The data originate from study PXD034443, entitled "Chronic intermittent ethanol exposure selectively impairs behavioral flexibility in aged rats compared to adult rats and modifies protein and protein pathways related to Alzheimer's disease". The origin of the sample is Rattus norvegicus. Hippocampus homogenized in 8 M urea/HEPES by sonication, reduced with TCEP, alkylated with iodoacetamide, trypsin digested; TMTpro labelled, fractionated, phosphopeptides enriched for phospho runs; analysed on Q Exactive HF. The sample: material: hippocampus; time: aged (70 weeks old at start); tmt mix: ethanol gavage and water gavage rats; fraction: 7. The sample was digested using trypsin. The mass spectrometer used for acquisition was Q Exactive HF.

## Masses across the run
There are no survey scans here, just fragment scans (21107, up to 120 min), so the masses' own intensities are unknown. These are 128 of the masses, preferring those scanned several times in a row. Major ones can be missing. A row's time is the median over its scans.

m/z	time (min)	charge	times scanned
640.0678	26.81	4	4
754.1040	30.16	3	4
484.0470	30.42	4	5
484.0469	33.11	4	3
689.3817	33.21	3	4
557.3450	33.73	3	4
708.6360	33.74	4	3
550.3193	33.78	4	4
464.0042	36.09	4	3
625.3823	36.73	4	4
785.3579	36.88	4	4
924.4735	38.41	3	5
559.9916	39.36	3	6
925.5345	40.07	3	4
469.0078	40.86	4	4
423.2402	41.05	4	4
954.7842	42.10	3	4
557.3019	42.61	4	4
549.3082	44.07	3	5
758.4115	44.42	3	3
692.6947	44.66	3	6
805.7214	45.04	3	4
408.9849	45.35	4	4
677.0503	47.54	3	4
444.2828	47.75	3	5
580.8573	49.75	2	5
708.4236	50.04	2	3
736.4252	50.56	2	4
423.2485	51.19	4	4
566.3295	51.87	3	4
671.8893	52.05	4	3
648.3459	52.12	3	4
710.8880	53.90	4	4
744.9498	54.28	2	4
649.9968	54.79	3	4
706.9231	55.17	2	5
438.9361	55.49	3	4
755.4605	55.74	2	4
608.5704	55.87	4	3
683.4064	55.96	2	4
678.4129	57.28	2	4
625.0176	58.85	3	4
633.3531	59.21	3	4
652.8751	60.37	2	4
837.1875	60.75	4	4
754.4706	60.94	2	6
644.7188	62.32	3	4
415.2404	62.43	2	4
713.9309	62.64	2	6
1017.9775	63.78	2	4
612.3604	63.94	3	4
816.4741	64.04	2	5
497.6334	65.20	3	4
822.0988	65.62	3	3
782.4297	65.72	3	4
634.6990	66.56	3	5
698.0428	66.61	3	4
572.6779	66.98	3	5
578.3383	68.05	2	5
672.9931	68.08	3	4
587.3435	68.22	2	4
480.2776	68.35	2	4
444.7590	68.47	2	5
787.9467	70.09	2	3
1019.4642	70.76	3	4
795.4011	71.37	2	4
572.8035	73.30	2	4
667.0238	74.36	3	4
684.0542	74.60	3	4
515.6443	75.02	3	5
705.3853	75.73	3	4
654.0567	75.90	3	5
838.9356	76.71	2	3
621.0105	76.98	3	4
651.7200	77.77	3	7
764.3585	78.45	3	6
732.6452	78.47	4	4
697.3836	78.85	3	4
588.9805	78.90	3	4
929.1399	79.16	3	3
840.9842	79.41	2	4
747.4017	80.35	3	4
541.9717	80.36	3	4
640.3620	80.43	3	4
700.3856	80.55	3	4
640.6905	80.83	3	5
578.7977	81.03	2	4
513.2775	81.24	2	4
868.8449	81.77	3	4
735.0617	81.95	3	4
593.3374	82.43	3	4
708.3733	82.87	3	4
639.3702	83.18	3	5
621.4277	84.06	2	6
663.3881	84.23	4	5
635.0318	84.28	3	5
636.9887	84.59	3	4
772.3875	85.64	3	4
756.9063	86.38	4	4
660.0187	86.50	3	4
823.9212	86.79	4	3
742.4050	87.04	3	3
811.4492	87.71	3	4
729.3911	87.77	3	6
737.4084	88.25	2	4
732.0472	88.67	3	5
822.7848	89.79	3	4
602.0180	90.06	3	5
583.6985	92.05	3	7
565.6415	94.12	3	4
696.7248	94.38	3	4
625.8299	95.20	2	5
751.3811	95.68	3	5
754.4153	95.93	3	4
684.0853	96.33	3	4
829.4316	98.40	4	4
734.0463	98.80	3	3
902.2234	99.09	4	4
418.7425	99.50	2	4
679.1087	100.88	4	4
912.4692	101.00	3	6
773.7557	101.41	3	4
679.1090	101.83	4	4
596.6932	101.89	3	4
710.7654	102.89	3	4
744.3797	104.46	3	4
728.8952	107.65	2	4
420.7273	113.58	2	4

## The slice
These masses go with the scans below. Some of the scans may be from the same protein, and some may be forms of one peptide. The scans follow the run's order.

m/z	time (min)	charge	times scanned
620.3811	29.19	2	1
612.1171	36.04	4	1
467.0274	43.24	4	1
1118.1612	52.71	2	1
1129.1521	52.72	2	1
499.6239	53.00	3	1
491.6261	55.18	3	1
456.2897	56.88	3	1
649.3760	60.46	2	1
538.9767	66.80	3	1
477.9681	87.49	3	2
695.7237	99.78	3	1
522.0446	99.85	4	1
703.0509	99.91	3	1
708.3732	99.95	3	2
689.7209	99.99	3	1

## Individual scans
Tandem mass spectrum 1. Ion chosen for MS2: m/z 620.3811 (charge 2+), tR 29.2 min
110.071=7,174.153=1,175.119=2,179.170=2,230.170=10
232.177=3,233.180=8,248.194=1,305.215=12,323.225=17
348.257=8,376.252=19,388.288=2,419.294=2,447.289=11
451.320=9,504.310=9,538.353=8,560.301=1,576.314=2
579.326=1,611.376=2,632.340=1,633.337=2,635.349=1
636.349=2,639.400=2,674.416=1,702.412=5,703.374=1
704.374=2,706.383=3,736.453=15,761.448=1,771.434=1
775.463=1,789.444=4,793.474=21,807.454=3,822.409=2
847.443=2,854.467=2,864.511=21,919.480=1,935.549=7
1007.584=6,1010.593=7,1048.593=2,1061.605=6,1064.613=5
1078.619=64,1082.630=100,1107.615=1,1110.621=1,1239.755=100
Interpreted peaks:
y1 +K[TMTpro]: 451.32
y2 +S: 538.35
y3 +T: 639.40
y4 +P: 736.45
y5 +G: 793.47
y6 +A: 864.51
b1 +[TMTpro]-A: 376.25
b2 +A: 447.29
b3 +G: 504.31
b5 +PT: 702.41
b6 +S: 789.44
y5-H2O: 775.46
b6-H2O: 771.43
a1: 348.26
a2: 419.29
a5: 674.42
a6: 761.45
p-H2O++: 611.38
p: 1239.76
whole tag: 305.22
Best hit: [TMTpro]-AAGPTSK[TMTpro] (confidence 99%)
Source protein: NADH:ubiquinone oxidoreductase subunit V3 (Ndufv3, G3V644)

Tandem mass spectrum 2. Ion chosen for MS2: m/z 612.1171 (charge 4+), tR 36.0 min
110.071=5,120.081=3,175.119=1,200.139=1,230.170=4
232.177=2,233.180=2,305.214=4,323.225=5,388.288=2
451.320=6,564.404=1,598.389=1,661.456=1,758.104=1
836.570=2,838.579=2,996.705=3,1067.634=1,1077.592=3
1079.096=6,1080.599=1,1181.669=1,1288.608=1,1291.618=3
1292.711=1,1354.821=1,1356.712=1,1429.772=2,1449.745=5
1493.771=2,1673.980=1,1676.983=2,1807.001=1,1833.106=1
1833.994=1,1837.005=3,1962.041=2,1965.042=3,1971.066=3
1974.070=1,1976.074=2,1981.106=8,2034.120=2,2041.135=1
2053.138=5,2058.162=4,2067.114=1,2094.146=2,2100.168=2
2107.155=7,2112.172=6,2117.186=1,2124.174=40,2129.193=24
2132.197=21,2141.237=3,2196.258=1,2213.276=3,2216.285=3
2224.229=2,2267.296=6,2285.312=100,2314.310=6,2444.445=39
Interpreted peaks:
y1 +K[TMTpro]: 451.32
y2 +L: 564.40
y3 +K[TMTpro]: 996.71
y7: 1354.82
b8: 1449.75
whole tag: 305.21
Best hit: [TMTpro]-E[Dehydrated]ENK[TMTpro]GGEDK[TMTpro]LK[TMTpro] (confidence 15%); alternatively [TMTpro]-EE[Dehydrated]NK[TMTpro]GGEDK[TMTpro]LK[TMTpro] (confidence 15%); alternatively other (confidence 70%)
The doubt is over which residue is modified.
Source protein: 14-3-3 protein epsilon (Ywhae, P62260), if the peptide is right

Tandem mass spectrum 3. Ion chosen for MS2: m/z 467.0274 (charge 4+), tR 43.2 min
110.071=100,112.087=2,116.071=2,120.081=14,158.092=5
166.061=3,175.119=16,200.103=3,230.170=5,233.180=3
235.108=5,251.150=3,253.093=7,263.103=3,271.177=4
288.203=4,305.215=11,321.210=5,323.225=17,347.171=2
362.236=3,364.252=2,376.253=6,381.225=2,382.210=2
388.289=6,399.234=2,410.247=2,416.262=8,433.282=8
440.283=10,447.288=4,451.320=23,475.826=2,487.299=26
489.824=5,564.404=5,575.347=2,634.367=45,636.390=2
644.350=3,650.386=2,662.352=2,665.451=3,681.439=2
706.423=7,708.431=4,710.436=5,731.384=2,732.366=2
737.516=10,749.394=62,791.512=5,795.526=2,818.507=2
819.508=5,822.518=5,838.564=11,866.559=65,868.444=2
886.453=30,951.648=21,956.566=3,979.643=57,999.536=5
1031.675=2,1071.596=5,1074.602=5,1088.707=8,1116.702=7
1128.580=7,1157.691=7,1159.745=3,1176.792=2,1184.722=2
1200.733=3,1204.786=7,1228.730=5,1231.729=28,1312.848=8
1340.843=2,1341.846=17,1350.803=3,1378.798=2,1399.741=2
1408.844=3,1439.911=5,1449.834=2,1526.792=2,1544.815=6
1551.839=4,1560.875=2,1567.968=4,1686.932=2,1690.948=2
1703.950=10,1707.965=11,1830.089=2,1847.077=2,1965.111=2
Interpreted peaks:
y1 +R: 175.12
y2 +L: 288.20
y3 +Q: 416.26
y4 +A: 487.30
y5 +F: 634.37
y6 +D: 749.39
y7 +H: 886.45
y8 +I: 999.54
y9 +E: 1128.58
b1 +[TMTpro]-K[TMTpro]: 737.52
b2 +E: 866.56
b3 +I: 979.64
b4 +H: 1116.70
b5 +D: 1231.73
b6 +F: 1378.80
b7 +A: 1449.83
y1-NH3: 158.09
y2-NH3: 271.18
y3-NH3: 399.23
y6-H2O: 731.38
y6-NH3: 732.37
y7-H2O: 868.44
b8-NH3: 1560.88
a2: 838.56
a3: 951.65
a4: 1088.71
a6: 1350.80
int(AQ): 200.10
int(DF-CO): 235.11
int(IH): 251.15
int(HD): 253.09
int(DF): 263.10
int(FAQ): 347.17
Imm-H: 110.07
Imm-R-NH3: 112.09
Imm-F: 120.08
whole tag: 305.22
Best hit: [TMTpro]-K[TMTpro]EIHDFAQLR (confidence 99%)
Source protein: Paladin (Pald1, D3ZCT5)

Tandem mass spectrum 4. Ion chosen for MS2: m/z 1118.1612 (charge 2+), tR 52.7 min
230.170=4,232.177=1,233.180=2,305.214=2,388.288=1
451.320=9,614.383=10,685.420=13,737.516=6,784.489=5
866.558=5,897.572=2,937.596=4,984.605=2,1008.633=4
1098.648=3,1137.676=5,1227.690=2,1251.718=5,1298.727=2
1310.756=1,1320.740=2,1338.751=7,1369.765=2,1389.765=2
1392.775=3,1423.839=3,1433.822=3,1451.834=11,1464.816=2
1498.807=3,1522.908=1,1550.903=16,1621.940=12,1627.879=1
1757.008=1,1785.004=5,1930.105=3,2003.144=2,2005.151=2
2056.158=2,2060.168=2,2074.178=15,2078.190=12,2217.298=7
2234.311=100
Interpreted peaks:
y1 +K[TMTpro]: 451.32
y2 +Y: 614.38
y3 +A: 685.42
y4 +V: 784.49
y5 +L: 897.57
y6 +S: 984.61
y7 +N: 1098.65
y8 +E: 1227.69
y9 +A: 1298.73
y10 +A: 1369.77
y11 +E: 1498.81
b1 +[TMTpro]-K[TMTpro]: 737.52
b2 +E: 866.56
b3 +A: 937.60
b4 +A: 1008.63
b5 +E: 1137.68
b6 +N: 1251.72
b7 +S: 1338.75
b8 +L: 1451.83
b9 +V: 1550.90
b10 +A: 1621.94
b11 +Y: 1785.00
b7-H2O: 1320.74
b8-H2O: 1433.82
a7: 1310.76
a8: 1423.84
a9: 1522.91
a11: 1757.01
whole tag: 305.21
Best hit: [TMTpro]-K[TMTpro]EAAENSLVAYK[TMTpro] (confidence 99%)
Source protein: 14-3-3 protein epsilon (Ywhae, P62260)

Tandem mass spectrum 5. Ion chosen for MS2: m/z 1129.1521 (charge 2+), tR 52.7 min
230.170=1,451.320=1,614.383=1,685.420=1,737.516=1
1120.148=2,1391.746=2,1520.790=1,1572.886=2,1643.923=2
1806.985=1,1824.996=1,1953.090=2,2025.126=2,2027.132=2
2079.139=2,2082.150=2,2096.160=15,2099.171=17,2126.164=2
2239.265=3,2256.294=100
Interpreted peaks:
y1 +K[TMTpro]: 451.32
y2 +Y: 614.38
y3 +A: 685.42
y10: 1391.75
y11 +E: 1520.79
b1 +[TMTpro]-K[TMTpro]: 737.52
b9: 1572.89
b10 +A: 1643.92
b11 +Y: 1806.99
p-H2O++: 1120.15
Best hit: [TMTpro]-K[TMTpro]EAAENSLVAYK[TMTpro] + a sodium ion in place of a proton (+21.982 Da) (site open) (confidence 40%); alternatively other (confidence 60%)
Source protein: 14-3-3 protein epsilon (Ywhae, P62260), if the peptide is right

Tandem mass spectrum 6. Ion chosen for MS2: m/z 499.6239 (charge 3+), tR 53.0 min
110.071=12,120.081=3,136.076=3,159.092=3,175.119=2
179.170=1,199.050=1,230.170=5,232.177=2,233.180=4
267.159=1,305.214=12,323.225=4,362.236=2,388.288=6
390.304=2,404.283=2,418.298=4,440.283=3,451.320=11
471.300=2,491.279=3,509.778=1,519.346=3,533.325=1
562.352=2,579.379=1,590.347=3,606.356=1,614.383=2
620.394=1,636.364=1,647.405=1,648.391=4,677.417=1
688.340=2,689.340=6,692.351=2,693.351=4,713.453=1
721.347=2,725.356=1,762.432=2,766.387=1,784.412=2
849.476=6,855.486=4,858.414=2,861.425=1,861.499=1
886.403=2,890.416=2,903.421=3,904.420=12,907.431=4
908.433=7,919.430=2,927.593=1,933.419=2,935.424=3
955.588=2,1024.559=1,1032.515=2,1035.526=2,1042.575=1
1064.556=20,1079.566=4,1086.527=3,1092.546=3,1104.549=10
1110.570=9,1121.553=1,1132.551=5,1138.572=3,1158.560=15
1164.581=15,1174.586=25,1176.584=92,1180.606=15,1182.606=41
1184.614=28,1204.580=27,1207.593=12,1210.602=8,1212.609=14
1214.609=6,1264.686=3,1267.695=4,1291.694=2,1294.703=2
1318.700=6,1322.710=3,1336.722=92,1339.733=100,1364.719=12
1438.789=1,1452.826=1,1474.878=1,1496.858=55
Interpreted peaks: none made
Best hit: unidentified

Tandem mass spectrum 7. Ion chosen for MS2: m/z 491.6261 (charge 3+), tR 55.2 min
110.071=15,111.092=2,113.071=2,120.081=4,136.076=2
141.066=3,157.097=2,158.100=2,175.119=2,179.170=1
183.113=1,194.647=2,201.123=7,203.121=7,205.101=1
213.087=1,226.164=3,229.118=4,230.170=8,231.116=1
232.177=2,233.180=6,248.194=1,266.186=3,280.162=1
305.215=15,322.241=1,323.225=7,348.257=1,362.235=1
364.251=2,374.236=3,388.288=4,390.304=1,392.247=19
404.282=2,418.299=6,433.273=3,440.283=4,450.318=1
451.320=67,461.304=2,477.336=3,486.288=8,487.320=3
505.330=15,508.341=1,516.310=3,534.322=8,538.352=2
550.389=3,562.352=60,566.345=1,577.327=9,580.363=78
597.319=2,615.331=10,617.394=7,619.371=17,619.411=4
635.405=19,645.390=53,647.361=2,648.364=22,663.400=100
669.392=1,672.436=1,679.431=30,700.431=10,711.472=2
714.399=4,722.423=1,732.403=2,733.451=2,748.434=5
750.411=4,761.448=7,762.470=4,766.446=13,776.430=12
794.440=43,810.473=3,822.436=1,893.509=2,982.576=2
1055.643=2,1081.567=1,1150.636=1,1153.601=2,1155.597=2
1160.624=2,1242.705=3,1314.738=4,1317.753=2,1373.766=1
Interpreted peaks:
y1 +K[TMTpro]: 451.32
y1++: 226.16
y2 +E: 580.36
y3 +V: 679.43
y4 +M: 810.47
b1 +[TMTpro]-S: 392.25
b2 +I: 505.33
b3 +G: 562.35
b4 +T: 663.40
b5 +M: 794.44
b6 +V: 893.51
b2-H2O: 487.32
b4-H2O: 645.39
b5-H2O: 776.43
a1: 364.25
a2: 477.34
a4: 635.41
a5: 766.45
int(VE-CO): 201.12
int(MV-CO): 203.12
int(VE): 229.12
int(MV): 231.12
whole tag: 305.22
Best hit: [TMTpro]-SIGTMVEK[TMTpro] (confidence 99%)
Source protein: Mitochondrial intermediate peptidase (Mipep, Q01992)

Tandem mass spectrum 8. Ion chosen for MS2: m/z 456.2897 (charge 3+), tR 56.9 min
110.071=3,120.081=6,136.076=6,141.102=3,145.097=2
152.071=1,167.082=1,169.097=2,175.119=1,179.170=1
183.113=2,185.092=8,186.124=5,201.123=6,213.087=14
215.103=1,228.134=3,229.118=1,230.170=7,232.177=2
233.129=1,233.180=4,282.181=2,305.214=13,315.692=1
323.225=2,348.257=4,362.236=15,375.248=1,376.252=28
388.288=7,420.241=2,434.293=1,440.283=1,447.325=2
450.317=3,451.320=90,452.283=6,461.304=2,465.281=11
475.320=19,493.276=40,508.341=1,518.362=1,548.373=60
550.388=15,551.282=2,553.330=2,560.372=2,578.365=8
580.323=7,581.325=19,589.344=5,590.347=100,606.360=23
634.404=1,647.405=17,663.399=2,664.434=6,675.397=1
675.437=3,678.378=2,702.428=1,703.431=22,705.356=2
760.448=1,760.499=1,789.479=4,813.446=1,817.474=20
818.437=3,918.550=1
Interpreted peaks:
y1 +K[TMTpro]: 451.32
y2 +V: 550.39
y3 +N: 664.43
b1 +[TMTpro]-A: 376.25
b2 +V: 475.32
b3 +D: 590.35
b4 +L: 703.43
b5 +N: 817.47
y1-NH3: 434.29
y3-NH3: 647.41
a1: 348.26
a2: 447.33
a4: 675.44
a5: 789.48
int(DL-CO): 201.12
int(VD): 215.10
int(LN): 228.13
int(DL): 229.12
whole tag: 305.21
Best hit: [TMTpro]-AVDLNVK[TMTpro] (confidence 99%)
Source protein: Mitochondrial intermediate peptidase (Mipep, Q01992)

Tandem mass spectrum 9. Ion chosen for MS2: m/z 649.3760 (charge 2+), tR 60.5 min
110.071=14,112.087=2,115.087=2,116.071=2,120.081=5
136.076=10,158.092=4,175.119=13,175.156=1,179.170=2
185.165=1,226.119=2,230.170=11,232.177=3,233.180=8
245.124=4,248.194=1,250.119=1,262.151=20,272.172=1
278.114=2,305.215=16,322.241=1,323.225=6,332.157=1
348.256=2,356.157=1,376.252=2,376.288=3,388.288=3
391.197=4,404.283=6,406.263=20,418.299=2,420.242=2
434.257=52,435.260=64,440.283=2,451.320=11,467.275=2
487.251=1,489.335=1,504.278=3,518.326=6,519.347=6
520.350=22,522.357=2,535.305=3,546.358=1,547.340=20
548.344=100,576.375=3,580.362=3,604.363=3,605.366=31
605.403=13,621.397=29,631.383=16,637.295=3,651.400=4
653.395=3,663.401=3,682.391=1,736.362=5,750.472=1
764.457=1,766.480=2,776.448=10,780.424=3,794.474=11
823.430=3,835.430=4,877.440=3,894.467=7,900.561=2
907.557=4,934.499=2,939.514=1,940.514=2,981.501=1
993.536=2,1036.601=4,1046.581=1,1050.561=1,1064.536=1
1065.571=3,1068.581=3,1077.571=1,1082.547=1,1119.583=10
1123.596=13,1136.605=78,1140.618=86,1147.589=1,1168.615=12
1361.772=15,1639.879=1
Interpreted peaks:
y1 +R: 175.12
y2 +S: 262.15
y3 +E: 391.20
y4 +L: 504.28
y6 +YI: 780.42
y7 +N: 894.47
b1 +[TMTpro]-V: 404.28
b2 +N: 518.33
b4 +YI: 794.47
b5 +L: 907.56
b6 +E: 1036.60
y1-NH3: 158.09
y2-NH3: 245.12
y4-NH3: 487.25
y7-NH3: 877.44
a1: 376.29
a3: 653.40
a4: 766.48
Imm-R-NH3: 112.09
Imm-Y: 136.08
whole tag: 305.22
Best hit: [TMTpro]-VNYILESR (confidence 90%)
Source protein: Target of rapamycin complex 2 subunit MAPKAP1 (Mapkap1, Q6AYF1)

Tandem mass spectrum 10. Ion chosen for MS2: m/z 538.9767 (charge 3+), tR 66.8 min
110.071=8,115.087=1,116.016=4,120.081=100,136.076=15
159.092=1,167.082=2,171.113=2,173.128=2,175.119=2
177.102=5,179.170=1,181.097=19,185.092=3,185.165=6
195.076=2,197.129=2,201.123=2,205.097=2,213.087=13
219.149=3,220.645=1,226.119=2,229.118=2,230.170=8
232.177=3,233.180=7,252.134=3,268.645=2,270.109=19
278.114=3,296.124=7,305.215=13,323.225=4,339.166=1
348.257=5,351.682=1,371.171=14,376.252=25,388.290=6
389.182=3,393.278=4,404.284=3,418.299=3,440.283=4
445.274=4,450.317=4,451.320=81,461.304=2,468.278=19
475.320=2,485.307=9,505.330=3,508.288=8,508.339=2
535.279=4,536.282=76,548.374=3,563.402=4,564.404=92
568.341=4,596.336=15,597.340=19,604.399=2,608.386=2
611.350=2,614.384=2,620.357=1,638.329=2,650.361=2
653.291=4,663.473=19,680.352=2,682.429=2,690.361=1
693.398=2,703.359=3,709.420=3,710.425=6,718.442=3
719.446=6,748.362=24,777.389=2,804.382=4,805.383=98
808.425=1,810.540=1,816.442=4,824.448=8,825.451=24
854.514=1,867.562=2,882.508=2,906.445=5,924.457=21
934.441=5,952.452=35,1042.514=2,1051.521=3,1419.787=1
Interpreted peaks:
y1 +K[TMTpro]: 451.32
y2 +L: 564.40
y3 +V: 663.47
y4 +F: 810.54
y5 +G: 867.56
b1 +[TMTpro]-A: 376.25
b2 +C[Carbamidomethyl]: 536.28
b4 +PD: 748.36
b5 +G: 805.38
b6 +F: 952.45
b7 +V: 1051.52
b6-H2O: 934.44
a1: 348.26
a2: 508.29
a5: 777.39
a6: 924.46
int(GF-CO): 177.10
int(PD-CO): 185.09
int(GF): 205.10
int(PD): 213.09
int(PDG): 270.11
Imm-F: 120.08
whole tag: 305.22
Best hit: [TMTpro]-AC[Carbamidomethyl]PDGFVLK[TMTpro] (confidence 99%)
Source protein: Neuronal vesicle trafficking-associated protein 1 (Nsg1, P02683)

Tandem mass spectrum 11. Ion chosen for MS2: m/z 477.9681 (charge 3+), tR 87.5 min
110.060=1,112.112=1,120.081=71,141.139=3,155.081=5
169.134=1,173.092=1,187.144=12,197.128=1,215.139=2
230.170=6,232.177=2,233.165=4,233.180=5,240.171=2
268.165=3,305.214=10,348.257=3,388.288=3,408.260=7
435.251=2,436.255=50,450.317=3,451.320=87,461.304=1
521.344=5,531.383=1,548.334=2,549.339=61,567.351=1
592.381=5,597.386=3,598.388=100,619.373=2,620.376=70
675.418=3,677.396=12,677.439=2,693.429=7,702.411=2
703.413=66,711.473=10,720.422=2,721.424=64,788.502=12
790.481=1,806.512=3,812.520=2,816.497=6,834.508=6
Interpreted peaks:
y1 +K[TMTpro]: 451.32
y2 +F: 598.39
y3 +L: 711.47
y4 +T: 812.52
b1 +[TMTpro]-M: 436.26
b2 +L: 549.34
b3 +A: 620.38
b4 +T: 721.42
b5 +L: 834.51
b4-H2O: 703.41
b5-H2O: 816.50
a1: 408.26
a2: 521.34
a3: 592.38
a4: 693.43
a5: 806.51
int(AT-H2O): 155.08
int(AT): 173.09
int(TL-CO): 187.14
int(TL-H2O): 197.13
int(TL): 215.14
Imm-F: 120.08
whole tag: 305.21
Best hit: [TMTpro]-MLATLFK[TMTpro] (confidence 99%)
Source protein: COP9 signalosome complex subunit 4 (Cops4, Q68FS2)

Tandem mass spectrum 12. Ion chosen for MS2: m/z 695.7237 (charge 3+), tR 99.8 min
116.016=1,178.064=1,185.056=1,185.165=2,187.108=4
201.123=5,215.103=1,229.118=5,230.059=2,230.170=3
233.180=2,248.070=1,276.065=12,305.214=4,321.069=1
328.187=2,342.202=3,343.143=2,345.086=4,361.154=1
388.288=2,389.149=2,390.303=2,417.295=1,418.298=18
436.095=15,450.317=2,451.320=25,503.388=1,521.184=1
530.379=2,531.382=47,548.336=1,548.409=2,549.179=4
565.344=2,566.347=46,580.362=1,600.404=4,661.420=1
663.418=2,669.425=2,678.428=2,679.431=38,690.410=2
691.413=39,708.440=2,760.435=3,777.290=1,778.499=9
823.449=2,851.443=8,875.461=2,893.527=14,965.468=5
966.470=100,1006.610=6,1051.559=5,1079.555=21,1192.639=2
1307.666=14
Interpreted peaks:
y1 +K[TMTpro]: 451.32
y2 +D: 566.35
y3 +L: 679.43
y4 +V: 778.50
y5 +D: 893.53
y6 +L: 1006.61
b1 +[TMTpro]-L: 418.30
b2 +I: 531.38
b3 +C[Carbamidomethyl]: 691.41
b4 +C[Carbamidomethyl]: 851.44
b5 +D: 966.47
b6 +I: 1079.56
b7 +L: 1192.64
b8 +D: 1307.67
y2-H2O: 548.34
y3-H2O: 661.42
a1: 390.30
a2: 503.39
a3: 663.42
a4: 823.45
a6: 1051.56
int(DV-CO): 187.11
int(DI-CO): 201.12
int(DV): 215.10
int(DI): 229.12
int(C[Carbamidomethyl]D-CO): 248.07
int(C[Carbamidomethyl]D): 276.07
int(C[Carbamidomethyl]C[Carbamidomethyl]): 321.07
int(LDV): 328.19
int(DIL): 342.20
int(C[Carbamidomethyl]DI): 389.15
int(C[Carbamidomethyl]C[Carbamidomethyl]D): 436.10
int(IC[Carbamidomethyl]C[Carbamidomethyl]D): 549.18
whole tag: 305.21
Best hit: [TMTpro]-LIC[Carbamidomethyl]C[Carbamidomethyl]DILDVLDK[TMTpro] (confidence 99%)
Source protein: 14-3-3 protein epsilon (Ywhae, P62260)

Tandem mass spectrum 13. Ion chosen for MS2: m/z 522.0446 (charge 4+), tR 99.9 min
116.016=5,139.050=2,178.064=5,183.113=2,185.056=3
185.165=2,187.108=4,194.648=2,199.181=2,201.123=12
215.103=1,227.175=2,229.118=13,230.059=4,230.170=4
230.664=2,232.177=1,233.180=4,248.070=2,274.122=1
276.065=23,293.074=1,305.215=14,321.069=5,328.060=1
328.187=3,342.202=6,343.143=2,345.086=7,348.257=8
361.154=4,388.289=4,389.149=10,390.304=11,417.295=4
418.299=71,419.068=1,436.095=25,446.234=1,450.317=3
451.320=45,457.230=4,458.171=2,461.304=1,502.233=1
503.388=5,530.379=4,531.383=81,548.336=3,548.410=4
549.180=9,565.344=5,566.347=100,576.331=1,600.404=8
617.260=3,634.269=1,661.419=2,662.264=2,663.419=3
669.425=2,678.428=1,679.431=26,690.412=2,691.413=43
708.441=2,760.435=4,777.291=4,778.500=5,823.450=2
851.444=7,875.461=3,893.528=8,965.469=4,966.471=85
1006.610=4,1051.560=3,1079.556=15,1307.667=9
The same neutral mass as scan 12, at another charge and at about the same time. The peaks in common include that scan's b6, b8, y1, y2, y3, y4, y5 and y6.
Interpreted peaks:
y1 +K[TMTpro]: 451.32
y2 +D: 566.35
y3 +L: 679.43
y4 +V: 778.50
y5 +D: 893.53
y6 +L: 1006.61
b1 +[TMTpro]-L: 418.30
b2 +I: 531.38
b3 +C[Carbamidomethyl]: 691.41
b4 +C[Carbamidomethyl]: 851.44
b5 +D: 966.47
b6 +I: 1079.56
b8 +LD: 1307.67
y2-H2O: 548.34
y3-H2O: 661.42
a1: 390.30
a2: 503.39
a3: 663.42
a4: 823.45
a6: 1051.56
int(DV-CO): 187.11
int(IL-CO): 199.18
int(DI-CO): 201.12
int(DV): 215.10
int(IL): 227.18
int(DI): 229.12
int(C[Carbamidomethyl]D-CO): 248.07
int(IC[Carbamidomethyl]): 274.12
int(C[Carbamidomethyl]D): 276.07
int(C[Carbamidomethyl]C[Carbamidomethyl]-CO): 293.07
int(C[Carbamidomethyl]C[Carbamidomethyl]): 321.07
int(LDV): 328.19
int(DIL): 342.20
int(C[Carbamidomethyl]DI): 389.15
int(C[Carbamidomethyl]C[Carbamidomethyl]D): 436.10
int(DILD): 457.23
int(C[Carbamidomethyl]DIL): 502.23
int(IC[Carbamidomethyl]C[Carbamidomethyl]D): 549.18
whole tag: 305.22
Best hit: [TMTpro]-LIC[Carbamidomethyl]C[Carbamidomethyl]DILDVLDK[TMTpro] (confidence 99%)
Source protein: 14-3-3 protein epsilon (Ywhae, P62260)

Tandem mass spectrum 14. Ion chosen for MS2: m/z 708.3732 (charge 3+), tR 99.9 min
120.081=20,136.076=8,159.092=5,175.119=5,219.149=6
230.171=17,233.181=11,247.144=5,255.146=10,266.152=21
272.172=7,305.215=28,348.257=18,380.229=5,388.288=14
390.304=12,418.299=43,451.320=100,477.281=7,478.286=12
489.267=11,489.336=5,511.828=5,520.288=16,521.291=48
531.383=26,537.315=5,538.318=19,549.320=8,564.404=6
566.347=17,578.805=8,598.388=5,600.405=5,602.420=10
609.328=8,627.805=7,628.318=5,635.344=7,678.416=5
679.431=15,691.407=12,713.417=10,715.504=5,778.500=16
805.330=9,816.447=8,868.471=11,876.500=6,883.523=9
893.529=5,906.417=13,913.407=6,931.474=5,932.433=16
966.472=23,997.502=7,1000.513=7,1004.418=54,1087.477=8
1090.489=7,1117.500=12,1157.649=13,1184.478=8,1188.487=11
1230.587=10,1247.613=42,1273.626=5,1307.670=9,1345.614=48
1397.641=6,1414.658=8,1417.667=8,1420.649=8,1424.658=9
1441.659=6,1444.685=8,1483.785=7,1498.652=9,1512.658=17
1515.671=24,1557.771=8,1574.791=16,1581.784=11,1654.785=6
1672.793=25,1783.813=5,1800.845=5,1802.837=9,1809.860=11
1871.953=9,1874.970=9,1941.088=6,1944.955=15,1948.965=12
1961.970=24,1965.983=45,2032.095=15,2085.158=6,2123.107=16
Interpreted peaks: none made
Best hit: no confident match

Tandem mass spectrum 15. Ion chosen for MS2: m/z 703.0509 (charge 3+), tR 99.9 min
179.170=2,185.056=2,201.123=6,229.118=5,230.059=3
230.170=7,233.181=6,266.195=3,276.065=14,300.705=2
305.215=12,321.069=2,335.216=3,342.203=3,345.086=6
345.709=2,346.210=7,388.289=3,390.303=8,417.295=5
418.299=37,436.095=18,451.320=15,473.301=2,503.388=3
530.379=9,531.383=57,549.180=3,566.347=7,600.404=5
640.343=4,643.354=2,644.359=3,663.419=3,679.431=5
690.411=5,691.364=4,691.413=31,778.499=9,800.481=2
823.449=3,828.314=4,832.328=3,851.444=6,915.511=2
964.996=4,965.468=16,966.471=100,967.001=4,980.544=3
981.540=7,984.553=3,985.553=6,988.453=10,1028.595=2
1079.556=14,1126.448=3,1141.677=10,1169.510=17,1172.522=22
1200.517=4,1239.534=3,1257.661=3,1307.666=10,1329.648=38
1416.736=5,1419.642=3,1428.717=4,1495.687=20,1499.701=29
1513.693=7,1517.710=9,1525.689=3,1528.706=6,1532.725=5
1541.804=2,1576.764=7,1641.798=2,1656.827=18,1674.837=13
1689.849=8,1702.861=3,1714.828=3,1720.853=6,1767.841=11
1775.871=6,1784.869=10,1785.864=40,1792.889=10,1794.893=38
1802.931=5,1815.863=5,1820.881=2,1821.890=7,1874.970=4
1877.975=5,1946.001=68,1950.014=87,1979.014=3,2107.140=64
Relative to scan 13, the neutral mass is about 21.98 Da heavier. Recurring here: that scan's b3, b4, b5, b6, y1, y2, y3 and y4. Shifted by that mass: scan 13's b8 to 1329.65, y5 to 915.51, y6 to 1028.60.
Interpreted peaks:
y1 +K[TMTpro]: 451.32
y2 +D: 566.35
y3 +L: 679.43
y4 +V: 778.50
y5 +D[Cation:Na]: 915.51
y6 +L: 1028.60
y7 +I: 1141.68
y9 +C[Carbamidomethyl]D: 1416.74
y10 +C[Carbamidomethyl]: 1576.76
y11 +I: 1689.85
b1 +[TMTpro]-L: 418.30
b2 +I: 531.38
b3 +C[Carbamidomethyl]: 691.41
b4 +C[Carbamidomethyl]: 851.44
b5 +D: 966.47
b6 +I: 1079.56
b8 +LD[Cation:Na]: 1329.65
b9 +V: 1428.72
b10 +L: 1541.80
b11 +D: 1656.83
a1: 390.30
a2: 503.39
a3: 663.42
a4: 823.45
p: 2107.14
int(DIL): 342.20
int(C[Carbamidomethyl]C[Carbamidomethyl]D): 436.10
int(IC[Carbamidomethyl]C[Carbamidomethyl]D): 549.18
whole tag: 305.22
Best hit: [TMTpro]-LIC[Carbamidomethyl]C[Carbamidomethyl]DILDVLDK[TMTpro] plus a sodium ion in place of a proton (+21.982 Da), site not determined (confidence 90%)
Source protein: 14-3-3 protein epsilon (Ywhae, P62260)

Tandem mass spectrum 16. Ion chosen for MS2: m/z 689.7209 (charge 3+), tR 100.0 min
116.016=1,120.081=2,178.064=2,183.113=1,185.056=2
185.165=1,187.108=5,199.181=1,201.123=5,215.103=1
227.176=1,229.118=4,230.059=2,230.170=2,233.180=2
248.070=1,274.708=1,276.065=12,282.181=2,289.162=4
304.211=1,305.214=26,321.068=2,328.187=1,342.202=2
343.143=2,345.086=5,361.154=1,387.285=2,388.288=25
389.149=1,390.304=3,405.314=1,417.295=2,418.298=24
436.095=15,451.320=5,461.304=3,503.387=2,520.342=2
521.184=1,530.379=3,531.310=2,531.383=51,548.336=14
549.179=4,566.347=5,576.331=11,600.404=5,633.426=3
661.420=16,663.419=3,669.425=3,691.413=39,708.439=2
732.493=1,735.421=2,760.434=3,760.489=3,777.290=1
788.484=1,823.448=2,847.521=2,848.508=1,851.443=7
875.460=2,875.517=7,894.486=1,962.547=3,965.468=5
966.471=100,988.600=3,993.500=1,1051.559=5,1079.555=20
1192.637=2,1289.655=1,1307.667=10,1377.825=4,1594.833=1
Compared with scan 12, the neutral mass is about 18.01 Da lighter. Recurring here: scan 12's b2, b3, b4, b5, b6, b7, b8 and y1. Shifted by that mass: scan 12's y2 to 548.34, y3 to 661.42, y4 to 760.49, y5 to 875.52, y6 to 988.60.
Interpreted peaks:
y1 +K[TMTpro]: 451.32
y2 +D[Dehydrated]: 548.34
y3 +L: 661.42
y4 +V: 760.49
y5 +D: 875.52
y6 +L: 988.60
b1 +[TMTpro]-L: 418.30
b2 +I: 531.38
b3 +C[Carbamidomethyl]: 691.41
b4 +C[Carbamidomethyl]: 851.44
b5 +D: 966.47
b6 +I: 1079.56
b7 +L: 1192.64
b8 +D: 1307.67
y2-NH3: 531.31
b8-H2O: 1289.66
a1: 390.30
a2: 503.39
a3: 663.42
a4: 823.45
a6: 1051.56
int(DV-CO): 187.11
int(IL-CO): 199.18
int(DI-CO): 201.12
int(DV): 215.10
int(IL): 227.18
int(DI): 229.12
int(C[Carbamidomethyl]D-CO): 248.07
int(C[Carbamidomethyl]D): 276.07
int(C[Carbamidomethyl]C[Carbamidomethyl]): 321.07
int(LDV): 328.19
int(DIL): 342.20
int(C[Carbamidomethyl]DI): 389.15
int(C[Carbamidomethyl]C[Carbamidomethyl]D): 436.10
int(IC[Carbamidomethyl]C[Carbamidomethyl]D): 549.18
whole tag: 305.21
Best hit: [TMTpro]-LIC[Carbamidomethyl]C[Carbamidomethyl]DILDVLD[Dehydrated]K[TMTpro] (confidence 90%)
Source protein: 14-3-3 protein epsilon (Ywhae, P62260)

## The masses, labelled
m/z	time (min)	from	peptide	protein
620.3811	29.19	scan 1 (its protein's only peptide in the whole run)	[TMTpro]-AAGPTSK[TMTpro]	Ndufv3 (rests on one peptide)
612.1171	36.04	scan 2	[TMTpro]-E[Dehydrated]ENK[TMTpro]GGEDK[TMTpro]LK[TMTpro] (only a guess)	Ywhae, if the peptide is right
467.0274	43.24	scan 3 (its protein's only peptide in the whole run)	[TMTpro]-K[TMTpro]EIHDFAQLR	Pald1 (rests on one peptide)
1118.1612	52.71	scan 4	[TMTpro]-K[TMTpro]EAAENSLVAYK[TMTpro]	Ywhae
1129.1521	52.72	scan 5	[TMTpro]-K[TMTpro]EAAENSLVAYK[TMTpro] + a sodium ion in place of a proton (+21.982 Da) (site open) (only a guess)	Ywhae, if the peptide is right
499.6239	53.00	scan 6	unlabelled	-
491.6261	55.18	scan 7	[TMTpro]-SIGTMVEK[TMTpro]	Mipep
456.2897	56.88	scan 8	[TMTpro]-AVDLNVK[TMTpro]	Mipep
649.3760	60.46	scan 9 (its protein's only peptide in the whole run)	[TMTpro]-VNYILESR	Mapkap1 (rests on one peptide)
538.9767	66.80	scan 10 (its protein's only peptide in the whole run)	[TMTpro]-AC[Carbamidomethyl]PDGFVLK[TMTpro]	Nsg1 (rests on one peptide)
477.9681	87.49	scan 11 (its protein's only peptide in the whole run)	[TMTpro]-MLATLFK[TMTpro]	Cops4 (rests on one peptide)
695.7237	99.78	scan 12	[TMTpro]-LIC[Carbamidomethyl]C[Carbamidomethyl]DILDVLDK[TMTpro]	Ywhae
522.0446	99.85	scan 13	[TMTpro]-LIC[Carbamidomethyl]C[Carbamidomethyl]DILDVLDK[TMTpro]	Ywhae
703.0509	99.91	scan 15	[TMTpro]-LIC[Carbamidomethyl]C[Carbamidomethyl]DILDVLDK[TMTpro], carrying a sodium ion in place of a proton (+21.982 Da) at an undetermined site	Ywhae
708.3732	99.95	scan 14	unlabelled	-
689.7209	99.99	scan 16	[TMTpro]-LIC[Carbamidomethyl]C[Carbamidomethyl]DILDVLD[Dehydrated]K[TMTpro]	Ywhae

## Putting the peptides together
- Scans 4, 12, 13, 15 and 16: 2 peptides of 14-3-3 protein epsilon (Ywhae, P62260). These scans cover residues 95-106 and 142-153 of its 255 residues. Scans 2 and 5 may belong here too.
- Scans 7 and 8: 2 peptides of Mitochondrial intermediate peptidase (Mipep, Q01992). These scans cover residues 142-149 and 203-209 of its 710 residues.